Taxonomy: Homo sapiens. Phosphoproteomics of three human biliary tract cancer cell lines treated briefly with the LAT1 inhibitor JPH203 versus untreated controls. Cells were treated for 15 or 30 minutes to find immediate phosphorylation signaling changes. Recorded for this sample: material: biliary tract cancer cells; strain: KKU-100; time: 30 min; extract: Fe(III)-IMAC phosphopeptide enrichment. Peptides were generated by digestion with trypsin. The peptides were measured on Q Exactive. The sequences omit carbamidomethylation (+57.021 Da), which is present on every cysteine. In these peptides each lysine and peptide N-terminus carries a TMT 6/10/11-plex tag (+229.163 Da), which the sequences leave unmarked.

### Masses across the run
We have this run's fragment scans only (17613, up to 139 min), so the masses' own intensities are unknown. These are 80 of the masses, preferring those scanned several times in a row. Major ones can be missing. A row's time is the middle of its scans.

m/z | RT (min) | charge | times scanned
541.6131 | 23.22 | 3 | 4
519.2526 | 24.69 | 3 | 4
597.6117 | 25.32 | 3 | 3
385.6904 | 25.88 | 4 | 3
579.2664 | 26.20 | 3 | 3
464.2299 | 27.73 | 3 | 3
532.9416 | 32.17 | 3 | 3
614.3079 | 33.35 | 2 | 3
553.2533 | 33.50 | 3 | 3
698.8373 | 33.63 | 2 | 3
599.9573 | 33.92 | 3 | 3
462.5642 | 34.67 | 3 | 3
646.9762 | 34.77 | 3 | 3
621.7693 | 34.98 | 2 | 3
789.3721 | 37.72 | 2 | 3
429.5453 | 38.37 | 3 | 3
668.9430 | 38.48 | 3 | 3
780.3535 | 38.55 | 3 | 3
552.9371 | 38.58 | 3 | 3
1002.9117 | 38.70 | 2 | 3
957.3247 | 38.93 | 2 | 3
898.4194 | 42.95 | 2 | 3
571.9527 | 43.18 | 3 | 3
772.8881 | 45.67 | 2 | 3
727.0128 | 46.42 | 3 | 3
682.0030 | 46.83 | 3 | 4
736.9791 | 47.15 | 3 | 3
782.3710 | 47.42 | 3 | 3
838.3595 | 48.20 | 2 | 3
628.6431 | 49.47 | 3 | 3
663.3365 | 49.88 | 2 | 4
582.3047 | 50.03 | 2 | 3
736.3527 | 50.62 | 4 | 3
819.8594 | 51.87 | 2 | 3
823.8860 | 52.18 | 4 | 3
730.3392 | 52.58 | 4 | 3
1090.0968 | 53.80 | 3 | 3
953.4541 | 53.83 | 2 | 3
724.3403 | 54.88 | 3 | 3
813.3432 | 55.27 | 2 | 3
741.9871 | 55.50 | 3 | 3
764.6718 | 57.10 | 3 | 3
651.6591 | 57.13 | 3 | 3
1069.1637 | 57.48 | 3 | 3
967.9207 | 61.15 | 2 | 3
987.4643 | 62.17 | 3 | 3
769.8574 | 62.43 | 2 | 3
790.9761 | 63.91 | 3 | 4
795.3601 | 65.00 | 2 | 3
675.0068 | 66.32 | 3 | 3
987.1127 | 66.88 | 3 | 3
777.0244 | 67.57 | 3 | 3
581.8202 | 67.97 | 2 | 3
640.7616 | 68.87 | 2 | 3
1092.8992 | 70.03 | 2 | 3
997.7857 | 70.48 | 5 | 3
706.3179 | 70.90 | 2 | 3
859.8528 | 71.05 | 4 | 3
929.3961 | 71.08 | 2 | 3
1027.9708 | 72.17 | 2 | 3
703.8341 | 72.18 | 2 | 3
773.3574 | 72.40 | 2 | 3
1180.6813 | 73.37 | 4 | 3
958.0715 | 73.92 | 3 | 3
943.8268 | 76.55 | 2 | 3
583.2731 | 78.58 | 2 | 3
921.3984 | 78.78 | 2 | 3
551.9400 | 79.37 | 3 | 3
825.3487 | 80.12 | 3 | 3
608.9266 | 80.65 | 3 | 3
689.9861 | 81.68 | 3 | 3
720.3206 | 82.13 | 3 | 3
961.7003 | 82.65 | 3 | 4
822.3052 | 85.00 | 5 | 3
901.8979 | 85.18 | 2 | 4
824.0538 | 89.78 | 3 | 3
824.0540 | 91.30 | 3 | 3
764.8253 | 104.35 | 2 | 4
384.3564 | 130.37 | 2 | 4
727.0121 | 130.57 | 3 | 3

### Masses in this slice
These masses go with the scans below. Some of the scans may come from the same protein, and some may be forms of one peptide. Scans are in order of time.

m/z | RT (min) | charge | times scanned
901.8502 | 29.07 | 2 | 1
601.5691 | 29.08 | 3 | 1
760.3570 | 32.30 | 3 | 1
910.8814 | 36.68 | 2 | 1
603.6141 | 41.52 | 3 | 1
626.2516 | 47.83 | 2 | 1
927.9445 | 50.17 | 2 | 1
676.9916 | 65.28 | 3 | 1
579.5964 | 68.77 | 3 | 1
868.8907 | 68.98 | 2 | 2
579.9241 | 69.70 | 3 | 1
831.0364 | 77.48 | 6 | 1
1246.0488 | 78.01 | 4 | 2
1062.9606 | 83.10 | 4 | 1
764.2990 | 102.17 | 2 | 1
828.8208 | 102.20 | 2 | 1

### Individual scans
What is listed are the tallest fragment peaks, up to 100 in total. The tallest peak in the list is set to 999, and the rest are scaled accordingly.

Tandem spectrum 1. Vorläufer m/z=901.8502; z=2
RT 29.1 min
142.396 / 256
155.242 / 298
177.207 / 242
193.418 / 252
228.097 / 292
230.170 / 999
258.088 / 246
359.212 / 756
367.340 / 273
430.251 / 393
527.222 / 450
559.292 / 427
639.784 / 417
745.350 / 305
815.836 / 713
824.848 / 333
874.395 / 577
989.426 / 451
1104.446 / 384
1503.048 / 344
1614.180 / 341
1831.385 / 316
Peak labels: 359.212: b1 +E, 430.251: b2 +A, 559.292: b3 +E, 745.350: b5 +EG, 874.395: b6 +E, 989.426: b7 +D, 1104.446: b8 +D, 230.170: intact tag
Top hit: EAEEGEDDRDS[Phospho]ANG [almost certain]
Source protein: Heterogeneous nuclear ribonucleoproteins C1/C2 (HNRNPC, P07910)

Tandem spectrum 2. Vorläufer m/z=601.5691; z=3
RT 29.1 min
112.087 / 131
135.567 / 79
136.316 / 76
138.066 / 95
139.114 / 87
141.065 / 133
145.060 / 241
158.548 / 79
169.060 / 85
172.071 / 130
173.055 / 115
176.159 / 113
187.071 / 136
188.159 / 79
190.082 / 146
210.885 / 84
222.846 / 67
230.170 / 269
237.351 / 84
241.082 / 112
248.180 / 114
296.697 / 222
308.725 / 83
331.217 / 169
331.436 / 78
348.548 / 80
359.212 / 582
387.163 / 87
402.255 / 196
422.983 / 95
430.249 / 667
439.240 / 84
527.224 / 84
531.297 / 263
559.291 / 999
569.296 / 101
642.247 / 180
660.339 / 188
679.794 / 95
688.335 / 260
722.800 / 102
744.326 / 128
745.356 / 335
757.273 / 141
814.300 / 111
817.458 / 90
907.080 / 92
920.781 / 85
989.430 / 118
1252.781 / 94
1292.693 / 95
Same neutral mass as scan 1, at another charge and at about the same time. Shared peaks include scan 1's b1, b2, b3, b5 and b7.
Peak labels: 190.082: y2 +NG, 359.212: b1 +E, 430.249: b2 +A, 559.291: b3 +E, 688.335: b4 +E, 745.356: b5 +G, 989.430: b7 +ED, 172.071: y2-H2O, 173.055: y2-NH3, 722.800: b11-H3PO4^2, 331.217: a1, 402.255: a2, 531.297: a3, 660.339: a4, 169.060: int. EG-H2O, 187.071: int. EG, 387.163: int. DDR, 112.087: imm(R-NH3), 230.170: intact tag
Top hit: EAEEGEDDRDS[Phospho]ANG [almost certain]
Source protein: Heterogeneous nuclear ribonucleoproteins C1/C2 (HNRNPC, P07910)

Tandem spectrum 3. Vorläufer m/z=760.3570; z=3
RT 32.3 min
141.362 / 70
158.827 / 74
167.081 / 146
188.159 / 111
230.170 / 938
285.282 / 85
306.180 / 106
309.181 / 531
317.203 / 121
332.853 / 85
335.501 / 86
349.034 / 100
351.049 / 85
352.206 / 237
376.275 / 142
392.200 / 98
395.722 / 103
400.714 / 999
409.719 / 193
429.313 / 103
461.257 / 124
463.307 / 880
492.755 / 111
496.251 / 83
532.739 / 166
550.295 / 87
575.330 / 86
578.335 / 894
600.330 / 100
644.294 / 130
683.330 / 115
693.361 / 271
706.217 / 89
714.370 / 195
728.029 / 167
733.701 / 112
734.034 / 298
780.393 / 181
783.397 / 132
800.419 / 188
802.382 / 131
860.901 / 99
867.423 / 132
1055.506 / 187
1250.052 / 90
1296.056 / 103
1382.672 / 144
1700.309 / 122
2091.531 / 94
Peak labels: 376.275: y1 +K, 463.307: y2 +S, 578.335: y3 +D, 693.361: y4 +N[Deamidated], 780.393: y5 +S, 867.423: y6 +S, 1055.506: y8 +ST, 317.203: b1 +S, 461.257: b3 +SG, 309.181: b4^2 +R, 409.719: b6^2 +NS, 600.330: b4-NH3, 714.370: b5-NH3, 800.419: b6-H2O, 400.714: b6-H2O^2, 492.755: b8-H3PO4^2, 532.739: b8-H2O^2, 802.382: b15-H3PO4^2, 230.170: intact tag
Top hit: SSGRNSPS[Phospho]AASTSSN[Deamidated]DSK [highly likely]
Source protein: Arginine-glutamic acid dipeptide repeats protein (RERE, Q9P2R6)

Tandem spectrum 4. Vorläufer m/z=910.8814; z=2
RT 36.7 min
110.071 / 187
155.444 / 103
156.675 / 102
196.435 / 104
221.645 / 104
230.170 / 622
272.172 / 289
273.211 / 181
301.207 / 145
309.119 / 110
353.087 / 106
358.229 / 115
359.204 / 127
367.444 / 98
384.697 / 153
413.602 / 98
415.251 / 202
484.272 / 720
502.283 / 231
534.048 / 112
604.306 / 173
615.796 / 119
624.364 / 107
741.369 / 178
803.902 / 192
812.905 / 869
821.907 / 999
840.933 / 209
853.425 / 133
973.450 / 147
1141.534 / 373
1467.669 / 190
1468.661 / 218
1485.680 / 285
Peak labels: 272.172: y2 +PR, 359.204: y3 +S, 604.306: y6 +GST, 741.369: y7 +H, 301.207: b1 +A, 358.229: b2 +G, 415.251: b3 +G, 973.450: y9-H3PO4, 1141.534: y11-H3PO4, 484.272: b4-H3PO4, 273.211: a1, 110.071: imm(H), 230.170: intact tag
Top hit: AGGS[Phospho]PAS[Phospho]YHGSTSPR [almost certain]
Source protein: Isoform 2 of Epsin-2 (EPN2, O95208-2) (or a close relative)

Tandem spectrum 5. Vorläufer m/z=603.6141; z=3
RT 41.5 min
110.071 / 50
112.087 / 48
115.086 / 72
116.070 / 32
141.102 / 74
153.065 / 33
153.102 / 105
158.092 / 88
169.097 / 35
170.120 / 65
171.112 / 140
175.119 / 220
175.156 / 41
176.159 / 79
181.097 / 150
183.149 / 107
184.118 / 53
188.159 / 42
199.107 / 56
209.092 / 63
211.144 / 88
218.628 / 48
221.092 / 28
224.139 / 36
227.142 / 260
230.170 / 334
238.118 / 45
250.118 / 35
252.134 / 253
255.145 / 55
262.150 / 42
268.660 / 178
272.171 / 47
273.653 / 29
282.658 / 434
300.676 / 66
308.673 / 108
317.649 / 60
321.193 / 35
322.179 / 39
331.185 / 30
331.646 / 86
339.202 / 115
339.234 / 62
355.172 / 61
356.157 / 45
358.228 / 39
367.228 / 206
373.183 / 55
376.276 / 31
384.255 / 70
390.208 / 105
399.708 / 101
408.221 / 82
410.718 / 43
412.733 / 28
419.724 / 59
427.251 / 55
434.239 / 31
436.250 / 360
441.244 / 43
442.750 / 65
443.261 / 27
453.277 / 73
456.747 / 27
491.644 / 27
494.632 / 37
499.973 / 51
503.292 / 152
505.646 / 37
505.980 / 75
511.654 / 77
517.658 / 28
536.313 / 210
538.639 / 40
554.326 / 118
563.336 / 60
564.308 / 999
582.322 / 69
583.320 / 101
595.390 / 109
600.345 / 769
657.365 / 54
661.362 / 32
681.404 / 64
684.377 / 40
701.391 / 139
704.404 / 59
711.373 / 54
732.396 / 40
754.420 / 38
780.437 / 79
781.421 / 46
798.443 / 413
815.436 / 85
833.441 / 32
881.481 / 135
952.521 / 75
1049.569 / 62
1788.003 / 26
Peak labels: 175.119: y1 +R, 262.150: y2 +S, 390.208: y3 +Q, 503.292: y4 +L, 600.345: y5 +P, 300.676: y5^2, 701.391: y6 +T, 798.443: y7 +P, 367.228: b1 +H, 184.118: b1^2, 331.646: b3^2 +S[Phospho]Q, 158.092: y1-NH3, 373.183: y3-NH3, 583.320: y5-NH3, 780.437: y7-H2O, 781.421: y7-NH3, 881.481: y8-H3PO4, 441.244: y8-H3PO4^2, 952.521: y9-H3PO4, 1049.569: y10-H3PO4, 436.250: b2-H3PO4, 218.628: b2-H3PO4^2, 564.308: b3-H3PO4, 282.658: b3-H3PO4^2, 661.362: b4-H3PO4, 331.185: b4-H3PO4^2, 732.396: b5-H3PO4, 339.234: a1, 141.102: int. PA-CO, 169.097: int. PA, 171.112: int. PT-CO, 181.097: int. PT-H2O, 183.149: int. PL-CO, 199.107: int. PT, 211.144: int. PL, 339.202: int. PLQ, 110.071: imm(H), 112.087: imm(R-NH3), 230.170: intact tag
Top hit: HS[Phospho]QPAT[Phospho]PTPLQSR [almost certain]
Source protein: PDZ and LIM domain protein 7 (PDLIM7, Q9NR12)

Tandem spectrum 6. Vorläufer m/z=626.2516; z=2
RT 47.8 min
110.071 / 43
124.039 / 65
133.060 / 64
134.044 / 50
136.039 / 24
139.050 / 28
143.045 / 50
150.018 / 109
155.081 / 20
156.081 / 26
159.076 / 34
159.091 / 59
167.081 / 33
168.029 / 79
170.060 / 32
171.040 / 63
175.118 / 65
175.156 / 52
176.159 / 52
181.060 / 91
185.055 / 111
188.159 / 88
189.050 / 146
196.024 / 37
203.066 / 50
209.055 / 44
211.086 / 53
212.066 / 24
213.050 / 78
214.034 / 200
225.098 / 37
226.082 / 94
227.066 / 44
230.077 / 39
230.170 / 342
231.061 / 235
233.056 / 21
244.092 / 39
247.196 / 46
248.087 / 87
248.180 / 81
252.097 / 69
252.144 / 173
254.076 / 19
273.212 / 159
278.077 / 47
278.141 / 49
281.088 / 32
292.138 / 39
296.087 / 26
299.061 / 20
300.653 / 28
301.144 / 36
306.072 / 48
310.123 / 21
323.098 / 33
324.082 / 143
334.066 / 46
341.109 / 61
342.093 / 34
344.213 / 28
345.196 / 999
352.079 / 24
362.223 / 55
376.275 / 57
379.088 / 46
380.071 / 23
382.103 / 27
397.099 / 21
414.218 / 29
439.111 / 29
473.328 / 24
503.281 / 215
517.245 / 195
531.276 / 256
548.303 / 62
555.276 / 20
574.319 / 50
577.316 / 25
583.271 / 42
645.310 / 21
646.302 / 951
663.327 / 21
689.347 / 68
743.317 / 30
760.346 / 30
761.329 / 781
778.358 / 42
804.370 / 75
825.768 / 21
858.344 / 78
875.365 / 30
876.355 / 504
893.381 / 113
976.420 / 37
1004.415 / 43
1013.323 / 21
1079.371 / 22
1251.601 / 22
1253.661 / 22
Peak labels: 134.044: y1 +D, 248.087: y2 +N, 345.196: b1 +D, 531.276: b2 +W, 646.302: b3 +D, 761.329: b4 +D, 876.355: b5 +D, 1004.415: b6 +Q, 230.077: y2-H2O, 231.061: y2-NH3, 743.317: b4-H2O, 858.344: b5-H2O, 503.281: a2, 976.420: a6, 244.092: int. DQ, 159.091: imm(W), 230.170: intact tag
Top hit: DWDDDQND [almost certain]
Source protein: T-complex protein 1 subunit theta (CCT8, P50990)

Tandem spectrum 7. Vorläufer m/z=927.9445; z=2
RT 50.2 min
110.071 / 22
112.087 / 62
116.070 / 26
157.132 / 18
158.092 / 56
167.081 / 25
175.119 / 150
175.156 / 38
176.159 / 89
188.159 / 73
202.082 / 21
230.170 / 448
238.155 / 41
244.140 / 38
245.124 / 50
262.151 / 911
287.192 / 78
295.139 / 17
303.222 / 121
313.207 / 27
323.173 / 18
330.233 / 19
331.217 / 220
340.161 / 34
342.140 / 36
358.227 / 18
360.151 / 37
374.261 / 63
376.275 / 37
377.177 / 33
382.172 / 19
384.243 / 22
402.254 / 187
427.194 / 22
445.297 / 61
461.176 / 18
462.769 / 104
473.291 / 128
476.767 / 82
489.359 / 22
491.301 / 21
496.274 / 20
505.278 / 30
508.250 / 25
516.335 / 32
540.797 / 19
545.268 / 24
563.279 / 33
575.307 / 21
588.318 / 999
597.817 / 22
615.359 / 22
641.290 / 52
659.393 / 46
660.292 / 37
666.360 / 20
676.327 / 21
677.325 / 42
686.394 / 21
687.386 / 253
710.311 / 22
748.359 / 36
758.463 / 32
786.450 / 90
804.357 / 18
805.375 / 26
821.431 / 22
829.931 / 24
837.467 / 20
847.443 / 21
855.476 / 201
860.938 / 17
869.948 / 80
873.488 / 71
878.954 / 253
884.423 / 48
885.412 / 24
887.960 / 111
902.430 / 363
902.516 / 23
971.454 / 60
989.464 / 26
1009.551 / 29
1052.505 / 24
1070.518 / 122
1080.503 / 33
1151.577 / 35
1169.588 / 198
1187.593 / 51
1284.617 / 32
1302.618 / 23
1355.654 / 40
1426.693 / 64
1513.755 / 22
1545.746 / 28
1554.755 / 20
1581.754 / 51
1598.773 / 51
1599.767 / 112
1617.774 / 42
Peak labels: 175.119: y1 +R, 262.151: y2 +S, 377.177: y3 +D, 563.279: y5 +SV, 677.325: y6 +N, 748.359: y7 +A, 805.375: y8 +G, 902.430: y9 +P, 331.217: b1 +T, 402.254: b2 +A, 473.291: b3 +A, 588.318: b4 +D, 687.386: b5 +V, 786.450: b6 +V, 158.092: y1-NH3, 244.140: y2-H2O, 245.124: y2-NH3, 360.151: y3-NH3, 545.268: y5-H2O, 660.292: y6-NH3, 884.423: y9-H2O, 885.412: y9-NH3, 971.454: y10-H3PO4, 1070.518: y11-H3PO4, 1169.588: y12-H3PO4, 1284.617: y13-H3PO4, 1355.654: y14-H3PO4, 1426.693: y15-H3PO4, 384.243: b2-H2O, 855.476: b7-H3PO4, 1009.551: b9-H3PO4, 303.222: a1, 374.261: a2, 445.297: a3, 659.393: a5, 758.463: a6, 878.954: precursor-H3PO4^2, 202.082: int. NS, 340.161: int. PGAN, 427.194: int. PGANS, 112.087: imm(R-NH3), 230.170: intact tag
Top hit: TAADVVS[Phospho]PGANSVDSR [almost certain]
Source protein: OTU domain-containing protein 4 (OTUD4, Q01804)

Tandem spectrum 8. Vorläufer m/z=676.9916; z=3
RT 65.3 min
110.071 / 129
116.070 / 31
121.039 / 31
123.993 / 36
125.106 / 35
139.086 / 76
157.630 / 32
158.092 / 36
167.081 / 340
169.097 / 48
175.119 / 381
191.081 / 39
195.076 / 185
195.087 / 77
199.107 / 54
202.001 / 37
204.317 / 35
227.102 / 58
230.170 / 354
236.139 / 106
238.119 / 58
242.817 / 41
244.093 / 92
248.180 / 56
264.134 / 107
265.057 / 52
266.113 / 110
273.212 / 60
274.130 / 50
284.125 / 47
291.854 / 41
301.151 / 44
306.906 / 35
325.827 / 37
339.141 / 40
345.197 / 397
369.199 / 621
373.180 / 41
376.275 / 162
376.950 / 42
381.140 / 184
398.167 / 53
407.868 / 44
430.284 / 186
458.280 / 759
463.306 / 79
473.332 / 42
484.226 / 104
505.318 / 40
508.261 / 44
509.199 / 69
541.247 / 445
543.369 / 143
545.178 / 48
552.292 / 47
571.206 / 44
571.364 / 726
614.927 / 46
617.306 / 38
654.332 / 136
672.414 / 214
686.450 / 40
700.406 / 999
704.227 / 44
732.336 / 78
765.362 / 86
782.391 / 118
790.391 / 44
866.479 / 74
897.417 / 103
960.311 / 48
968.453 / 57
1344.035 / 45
Peak labels: 175.119: y1 +R, 369.199: y3 +GH, 484.226: y4 +N[Deamidated], 541.247: y5 +G, 654.332: y6 +L, 782.391: y7 +Q, 897.417: y8 +D, 968.453: y9 +A, 345.197: b1 +D, 458.280: b2 +L, 571.364: b3 +L, 700.406: b4 +E, 158.092: y1-NH3, 765.362: y7-NH3, 866.479: b6-H3PO4, 430.284: a2, 543.369: a3, 672.414: a4, 169.097: int. PA, 195.087: int. GH, 199.107: int. EP-CO, 227.102: int. EP, 244.093: int. DQ, 265.057: int. PS[Phospho], 284.125: int. PAD, 110.071: imm(H), 230.170: intact tag
Top hit: DLLEPS[Phospho]PADQLGN[Deamidated]GHR [about even]
Source protein: Ankyrin repeat and LEM domain-containing protein 2 (ANKLE2, Q86XL3), if the peptide is right

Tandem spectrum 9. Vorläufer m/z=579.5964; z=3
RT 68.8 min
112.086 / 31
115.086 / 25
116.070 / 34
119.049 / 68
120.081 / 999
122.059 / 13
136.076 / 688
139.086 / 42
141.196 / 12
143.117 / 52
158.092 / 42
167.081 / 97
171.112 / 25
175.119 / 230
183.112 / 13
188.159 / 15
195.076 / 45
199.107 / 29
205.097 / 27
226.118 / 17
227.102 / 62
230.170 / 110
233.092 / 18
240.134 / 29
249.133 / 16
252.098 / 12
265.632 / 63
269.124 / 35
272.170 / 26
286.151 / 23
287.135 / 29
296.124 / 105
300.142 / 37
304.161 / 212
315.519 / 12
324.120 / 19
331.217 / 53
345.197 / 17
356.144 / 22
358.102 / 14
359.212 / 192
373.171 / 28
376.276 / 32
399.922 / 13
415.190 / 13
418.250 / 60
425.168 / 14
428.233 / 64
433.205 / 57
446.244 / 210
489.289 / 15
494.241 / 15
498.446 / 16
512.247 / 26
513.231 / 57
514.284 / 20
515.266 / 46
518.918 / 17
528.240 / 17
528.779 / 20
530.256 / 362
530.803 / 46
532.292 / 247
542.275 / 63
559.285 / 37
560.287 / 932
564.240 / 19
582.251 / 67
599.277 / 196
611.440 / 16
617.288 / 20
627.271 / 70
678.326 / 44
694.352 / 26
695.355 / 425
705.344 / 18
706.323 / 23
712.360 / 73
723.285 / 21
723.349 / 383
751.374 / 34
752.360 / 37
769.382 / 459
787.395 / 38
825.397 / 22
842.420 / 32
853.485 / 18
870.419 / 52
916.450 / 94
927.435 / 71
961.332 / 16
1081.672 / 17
Peak labels: 175.119: y1 +R, 304.161: y2 +E, 433.205: y3 +E, 530.256: y4 +P, 265.632: y4^2, 359.212: b1 +E, 446.244: b2 +S, 560.287: b3 +N, 723.349: b4 +Y, 870.419: b5 +F, 927.435: b6 +G, 158.092: y1-NH3, 286.151: y2-H2O, 287.135: y2-NH3, 415.190: y3-H2O, 512.247: y4-H2O, 513.231: y4-NH3, 599.277: y5-H3PO4, 300.142: y5-H3PO4^2, 712.360: y6-H3PO4, 769.382: y7-H3PO4, 916.450: y8-H3PO4, 428.233: b2-H2O, 542.275: b3-H2O, 705.344: b4-H2O, 706.323: b4-NH3, 331.217: a1, 418.250: a2, 532.292: a3, 695.355: a4, 842.420: a5, 143.117: int. GL-CO, 171.112: int. GL, 199.107: int. PE-CO, 205.097: int. FG, 227.102: int. PE, 356.144: int. PEE, 112.086: imm(R-NH3), 120.081: imm(F), 136.076: imm(Y), 230.170: intact tag
Top hit: ESNYFGLS[Phospho]PEER [almost certain]
Source protein: OTU domain-containing protein 4 (OTUD4, Q01804)

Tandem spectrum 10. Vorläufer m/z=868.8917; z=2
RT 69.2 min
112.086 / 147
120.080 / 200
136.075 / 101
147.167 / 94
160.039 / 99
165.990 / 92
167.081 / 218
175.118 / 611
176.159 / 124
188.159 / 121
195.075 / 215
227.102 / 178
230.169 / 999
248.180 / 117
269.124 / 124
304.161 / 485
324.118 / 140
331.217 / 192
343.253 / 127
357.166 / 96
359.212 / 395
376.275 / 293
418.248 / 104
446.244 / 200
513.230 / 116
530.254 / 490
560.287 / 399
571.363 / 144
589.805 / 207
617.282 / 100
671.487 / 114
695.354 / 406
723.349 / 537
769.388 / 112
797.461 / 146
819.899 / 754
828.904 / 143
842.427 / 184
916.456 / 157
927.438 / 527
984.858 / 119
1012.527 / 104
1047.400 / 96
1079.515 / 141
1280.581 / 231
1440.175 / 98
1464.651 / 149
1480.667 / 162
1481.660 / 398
Same neutral mass as scan 9, at another charge and at about the same time. The peaks in common include that scan's b1, b2, b3, b4, b6, y1, y2 and y4.
Peak labels: 175.118: y1 +R, 304.161: y2 +E, 530.254: y4 +PE, 359.212: b1 +E, 446.244: b2 +S, 560.287: b3 +N, 723.349: b4 +Y, 927.438: b6 +FG, 513.230: y4-NH3, 769.388: y7-H3PO4, 916.456: y8-H3PO4, 1079.515: y9-H3PO4, 1280.581: y11-H3PO4, 331.217: a1, 418.248: a2, 695.354: a4, 819.899: precursor-H3PO4^2, 227.102: int. PE, 112.086: imm(R-NH3), 120.080: imm(F), 136.075: imm(Y), 230.169: intact tag
Top hit: ESNYFGLS[Phospho]PEER [almost certain]
Source protein: OTU domain-containing protein 4 (OTUD4, Q01804)

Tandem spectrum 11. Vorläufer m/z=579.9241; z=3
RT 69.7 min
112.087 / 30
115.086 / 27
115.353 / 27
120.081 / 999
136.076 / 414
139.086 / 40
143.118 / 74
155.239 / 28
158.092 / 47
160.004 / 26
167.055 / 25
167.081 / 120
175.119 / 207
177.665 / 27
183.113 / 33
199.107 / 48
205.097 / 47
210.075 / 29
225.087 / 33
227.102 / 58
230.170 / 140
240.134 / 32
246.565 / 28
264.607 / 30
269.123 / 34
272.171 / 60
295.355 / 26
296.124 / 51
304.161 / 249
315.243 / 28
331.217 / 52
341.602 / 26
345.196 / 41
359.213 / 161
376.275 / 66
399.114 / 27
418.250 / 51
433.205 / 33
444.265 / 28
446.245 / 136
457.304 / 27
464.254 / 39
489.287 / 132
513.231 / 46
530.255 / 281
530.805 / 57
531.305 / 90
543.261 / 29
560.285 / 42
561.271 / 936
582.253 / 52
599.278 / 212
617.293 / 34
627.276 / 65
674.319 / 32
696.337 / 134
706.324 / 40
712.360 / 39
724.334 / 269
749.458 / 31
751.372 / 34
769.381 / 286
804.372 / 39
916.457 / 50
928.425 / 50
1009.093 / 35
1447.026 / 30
Peak labels: 175.119: y1 +R, 304.161: y2 +E, 433.205: y3 +E, 530.255: y4 +P, 359.213: b1 +E, 446.245: b2 +S, 560.285: b3 +N, 158.092: y1-NH3, 513.231: y4-NH3, 599.278: y5-H3PO4, 712.360: y6-H3PO4, 769.381: y7-H3PO4, 916.457: y8-H3PO4, 543.261: b3-NH3, 706.324: b4-NH3, 331.217: a1, 418.250: a2, 199.107: int. PE-CO, 205.097: int. FG, 227.102: int. PE, 112.087: imm(R-NH3), 120.081: imm(F), 136.076: imm(Y), 230.170: intact tag
Top hit: ESNYFGLS[Phospho]PEER via the M+1 peak [highly likely]
Source protein: OTU domain-containing protein 4 (OTUD4, Q01804)

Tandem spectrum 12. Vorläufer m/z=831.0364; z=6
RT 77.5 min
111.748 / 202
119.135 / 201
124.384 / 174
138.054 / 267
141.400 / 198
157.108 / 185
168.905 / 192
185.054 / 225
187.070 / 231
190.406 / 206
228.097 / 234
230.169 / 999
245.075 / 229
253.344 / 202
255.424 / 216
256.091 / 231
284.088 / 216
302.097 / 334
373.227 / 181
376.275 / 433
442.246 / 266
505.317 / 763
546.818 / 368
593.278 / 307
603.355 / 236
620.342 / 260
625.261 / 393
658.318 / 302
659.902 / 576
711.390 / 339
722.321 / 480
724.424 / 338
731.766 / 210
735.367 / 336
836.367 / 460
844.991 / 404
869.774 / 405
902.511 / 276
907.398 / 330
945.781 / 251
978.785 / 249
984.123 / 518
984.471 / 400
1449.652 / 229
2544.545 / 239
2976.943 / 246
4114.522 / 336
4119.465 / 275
Peak labels: 376.275: y1 +K, 505.317: y2 +E, 620.342: y3 +D, 735.367: y4 +D, 546.818: y5^2 +K, 603.355: y6^2 +I, 659.902: y7^2 +L, 724.424: y8^2 +E, 844.991: y10^2 +QL, 902.511: y11^2 +D, 711.390: y14^3 +RGD, 945.781: y20^3, 984.123: y21^3 +D, 593.278: b3 +M[Oxidation]ES, 722.321: b4 +E, 836.367: b6 +GG, 907.398: b7 +A, 442.246: b2-CH4SO, 187.070: int. EG, 245.075: int. ED, 302.097: int. ADD, 230.169: intact tag
Top hit: M[Oxidation]ESEGGADDS[Phospho]AEEGDLLDDDDNEDRGDDQLELIKDDEK [highly likely]
Source protein: Heterogeneous nuclear ribonucleoproteins C1/C2 (HNRNPC, P07910)

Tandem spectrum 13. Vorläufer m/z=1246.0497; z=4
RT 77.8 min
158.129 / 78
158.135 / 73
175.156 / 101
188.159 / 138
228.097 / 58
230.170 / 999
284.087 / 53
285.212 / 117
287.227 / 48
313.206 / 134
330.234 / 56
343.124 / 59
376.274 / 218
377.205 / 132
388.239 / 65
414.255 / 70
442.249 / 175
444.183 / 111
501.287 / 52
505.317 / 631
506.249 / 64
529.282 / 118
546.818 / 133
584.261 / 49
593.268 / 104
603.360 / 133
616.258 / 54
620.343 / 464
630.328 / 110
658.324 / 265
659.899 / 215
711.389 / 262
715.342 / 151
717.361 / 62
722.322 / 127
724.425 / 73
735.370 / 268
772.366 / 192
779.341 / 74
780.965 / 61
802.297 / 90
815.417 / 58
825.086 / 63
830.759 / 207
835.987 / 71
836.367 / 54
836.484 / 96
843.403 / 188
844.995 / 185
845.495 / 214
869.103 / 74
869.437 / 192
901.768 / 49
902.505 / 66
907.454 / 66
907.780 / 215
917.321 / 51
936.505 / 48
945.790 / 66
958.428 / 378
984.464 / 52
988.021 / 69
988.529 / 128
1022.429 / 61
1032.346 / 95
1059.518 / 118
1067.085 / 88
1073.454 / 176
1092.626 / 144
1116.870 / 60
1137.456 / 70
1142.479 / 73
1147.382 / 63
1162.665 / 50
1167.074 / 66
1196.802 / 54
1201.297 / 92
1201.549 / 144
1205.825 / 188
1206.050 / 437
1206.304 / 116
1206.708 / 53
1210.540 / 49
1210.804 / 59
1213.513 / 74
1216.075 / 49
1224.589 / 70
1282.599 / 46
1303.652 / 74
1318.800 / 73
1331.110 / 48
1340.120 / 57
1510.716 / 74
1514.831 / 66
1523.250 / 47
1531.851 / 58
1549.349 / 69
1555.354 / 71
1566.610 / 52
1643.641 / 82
Same neutral mass as scan 12, at another charge and at about the same time. The peaks in common include scan 12's y5^2, y6^2, y7^2, y8^2, y10^2, y11^2, y14^3 and y20^3.
Peak labels: 376.274: y1 +K, 505.317: y2 +E, 620.343: y3 +D, 735.370: y4 +D, 1092.626: y5 +K, 546.818: y5^2, 603.360: y6^2 +I, 1318.800: y7 +L, 659.899: y7^2, 724.425: y8^2 +E, 780.965: y9^2 +L, 844.995: y10^2 +Q, 902.505: y11^2 +D, 988.529: y13^2 +GD, 711.389: y14^3 +R, 830.759: y17^3 +NED, 869.103: y18^3 +D, 907.454: y19^3 +D, 945.790: y20^3 +D, 1059.518: y23^3 +LLD, 1116.870: y25^3 +GD, 377.205: b1 +M[Oxidation], 506.249: b2 +E, 722.322: b4 +SE, 779.341: b5 +G, 836.367: b6 +G, 1022.429: b8 +AD, 1137.456: b9 +D, 717.361: y4-H2O, 835.987: y10-H2O^2, 836.484: y10-NH3^2, 442.249: b2-CH4SO, 529.282: b3-CH4SO, 658.324: b4-CH4SO, 715.342: b5-CH4SO, 772.366: b6-CH4SO, 843.403: b7-CH4SO, 958.428: b8-CH4SO, 1073.454: b9-CH4SO, 444.183: int. DRGD, 230.170: intact tag, 845.495: y10^2 iso1, 869.437: y18^3 iso1
Top hit: M[Oxidation]ESEGGADDS[Phospho]AEEGDLLDDDDNEDRGDDQLELIKDDEK [almost certain]
Source protein: Heterogeneous nuclear ribonucleoproteins C1/C2 (HNRNPC, P07910)

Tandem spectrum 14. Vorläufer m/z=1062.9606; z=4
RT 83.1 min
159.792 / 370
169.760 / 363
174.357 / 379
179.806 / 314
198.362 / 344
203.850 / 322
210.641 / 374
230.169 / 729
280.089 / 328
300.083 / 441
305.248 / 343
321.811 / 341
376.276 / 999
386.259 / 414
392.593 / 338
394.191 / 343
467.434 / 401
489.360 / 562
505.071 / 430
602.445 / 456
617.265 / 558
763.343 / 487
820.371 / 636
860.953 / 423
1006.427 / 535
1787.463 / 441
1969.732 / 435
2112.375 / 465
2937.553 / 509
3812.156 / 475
Peak labels: 376.276: y1 +K, 489.360: y2 +I, 602.445: y3 +L, 763.343: b5, 820.371: b6 +G, 1006.427: b8 +AD, 230.169: intact tag
Top hit: MESEGGADDS[Phospho]AEEGDLLDDDDNEDRGDDQLELIK [about even]
Source protein: Heterogeneous nuclear ribonucleoproteins C1/C2 (HNRNPC, P07910), if the peptide is right

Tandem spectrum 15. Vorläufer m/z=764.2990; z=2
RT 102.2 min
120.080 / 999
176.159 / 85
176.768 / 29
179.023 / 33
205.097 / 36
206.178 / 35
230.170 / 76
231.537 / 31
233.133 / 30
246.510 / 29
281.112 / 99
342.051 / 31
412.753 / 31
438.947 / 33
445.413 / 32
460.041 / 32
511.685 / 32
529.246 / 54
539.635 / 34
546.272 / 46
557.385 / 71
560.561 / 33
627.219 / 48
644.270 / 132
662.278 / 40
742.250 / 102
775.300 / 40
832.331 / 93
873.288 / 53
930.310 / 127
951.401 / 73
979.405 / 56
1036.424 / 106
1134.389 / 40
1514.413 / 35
Peak labels: 281.112: y2 +FD, 627.219: b3 +S[Phospho]DD, 742.250: b4 +D, 873.288: b5 +M, 930.310: b6 +G, 1134.389: b8 +FG, 529.246: b3-H3PO4, 644.270: b4-H3PO4, 832.331: b6-H3PO4, 979.405: b7-H3PO4, 1036.424: b8-H3PO4, 205.097: int. GF, 120.080: imm(F), 230.170: intact tag
Top hit: S[Phospho]DDDMGFGLFD [almost certain]
Source protein: Large ribosomal subunit protein P2 (RPLP2, P05387) (or a close relative)

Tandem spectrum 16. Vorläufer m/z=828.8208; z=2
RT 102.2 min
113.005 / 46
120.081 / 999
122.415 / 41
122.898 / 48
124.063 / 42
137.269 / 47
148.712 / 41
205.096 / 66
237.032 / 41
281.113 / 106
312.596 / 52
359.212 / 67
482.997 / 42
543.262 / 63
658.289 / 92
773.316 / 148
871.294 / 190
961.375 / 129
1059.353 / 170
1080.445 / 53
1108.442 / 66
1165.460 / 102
Compared with scan 15, this peptide measures about 129.04 Da heavier. The peaks in common include that scan's y2. Shifted by that mass: scan 15's b4 to 871.294 (b5 here), b6 to 1059.353 (b7 here).
Peak labels: 281.113: y2 +FD, 359.212: b1 +E, 871.294: b5, 1059.353: b7 +MG, 543.262: b3-H3PO4, 658.289: b4-H3PO4, 773.316: b5-H3PO4, 961.375: b7-H3PO4, 1108.442: b8-H3PO4, 1165.460: b9-H3PO4, 205.096: int. GF, 120.081: imm(F)
Top hit: ES[Phospho]DDDMGFGLFD [almost certain]
Source protein: Large ribosomal subunit protein P2 (RPLP2, P05387) (or a close relative)

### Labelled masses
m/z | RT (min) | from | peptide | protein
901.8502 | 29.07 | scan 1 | EAEEGEDDRDS[Phospho]ANG | HNRNPC
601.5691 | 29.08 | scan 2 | EAEEGEDDRDS[Phospho]ANG | HNRNPC
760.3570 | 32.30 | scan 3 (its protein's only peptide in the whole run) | SSGRNSPS[Phospho]AASTSSN[Deamidated]DSK | RERE (rests on one peptide)
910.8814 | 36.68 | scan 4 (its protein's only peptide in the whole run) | AGGS[Phospho]PAS[Phospho]YHGSTSPR | EPN2 (or a close relative) (rests on one peptide)
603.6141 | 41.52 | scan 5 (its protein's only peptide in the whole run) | HS[Phospho]QPAT[Phospho]PTPLQSR | PDLIM7 (rests on one peptide)
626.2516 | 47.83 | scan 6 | DWDDDQND | CCT8
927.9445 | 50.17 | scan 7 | TAADVVS[Phospho]PGANSVDSR | OTUD4
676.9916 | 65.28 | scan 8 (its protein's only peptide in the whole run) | DLLEPS[Phospho]PADQLGN[Deamidated]GHR (only a guess) | ANKLE2, if the peptide is right (rests on one peptide)
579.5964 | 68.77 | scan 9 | ESNYFGLS[Phospho]PEER | OTUD4
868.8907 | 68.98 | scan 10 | ESNYFGLS[Phospho]PEER | OTUD4
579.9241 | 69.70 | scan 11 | ESNYFGLS[Phospho]PEER via the M+1 peak | OTUD4
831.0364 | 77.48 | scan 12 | M[Oxidation]ESEGGADDS[Phospho]AEEGDLLDDDDNEDRGDDQLELIKDDEK | HNRNPC
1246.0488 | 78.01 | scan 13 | M[Oxidation]ESEGGADDS[Phospho]AEEGDLLDDDDNEDRGDDQLELIKDDEK | HNRNPC
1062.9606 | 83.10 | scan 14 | MESEGGADDS[Phospho]AEEGDLLDDDDNEDRGDDQLELIK (uncertain) | HNRNPC, if the peptide is right
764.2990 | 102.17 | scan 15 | S[Phospho]DDDMGFGLFD | RPLP2 (or a close relative)
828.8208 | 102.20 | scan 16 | ES[Phospho]DDDMGFGLFD | RPLP2 (or a close relative)

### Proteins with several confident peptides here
- Scans 1, 2, 12 and 13: 2 peptides of Heterogeneous nuclear ribonucleoproteins C1/C2 (HNRNPC, P07910). These scans cover residues 251-302 of its 306 residues. Scan 14 may belong here too.
- Scans 7, 9, 10 and 11: 2 peptides of OTU domain-containing protein 4 (OTUD4, Q01804). These scans cover residues 436-447 and 1000-1015 of its 1114 residues.
- Scans 15 and 16: 2 peptides of Large ribosomal subunit protein P2 (RPLP2, P05387). These scans cover residues 104-115 of its 115 residues. Each could also come from a close relative.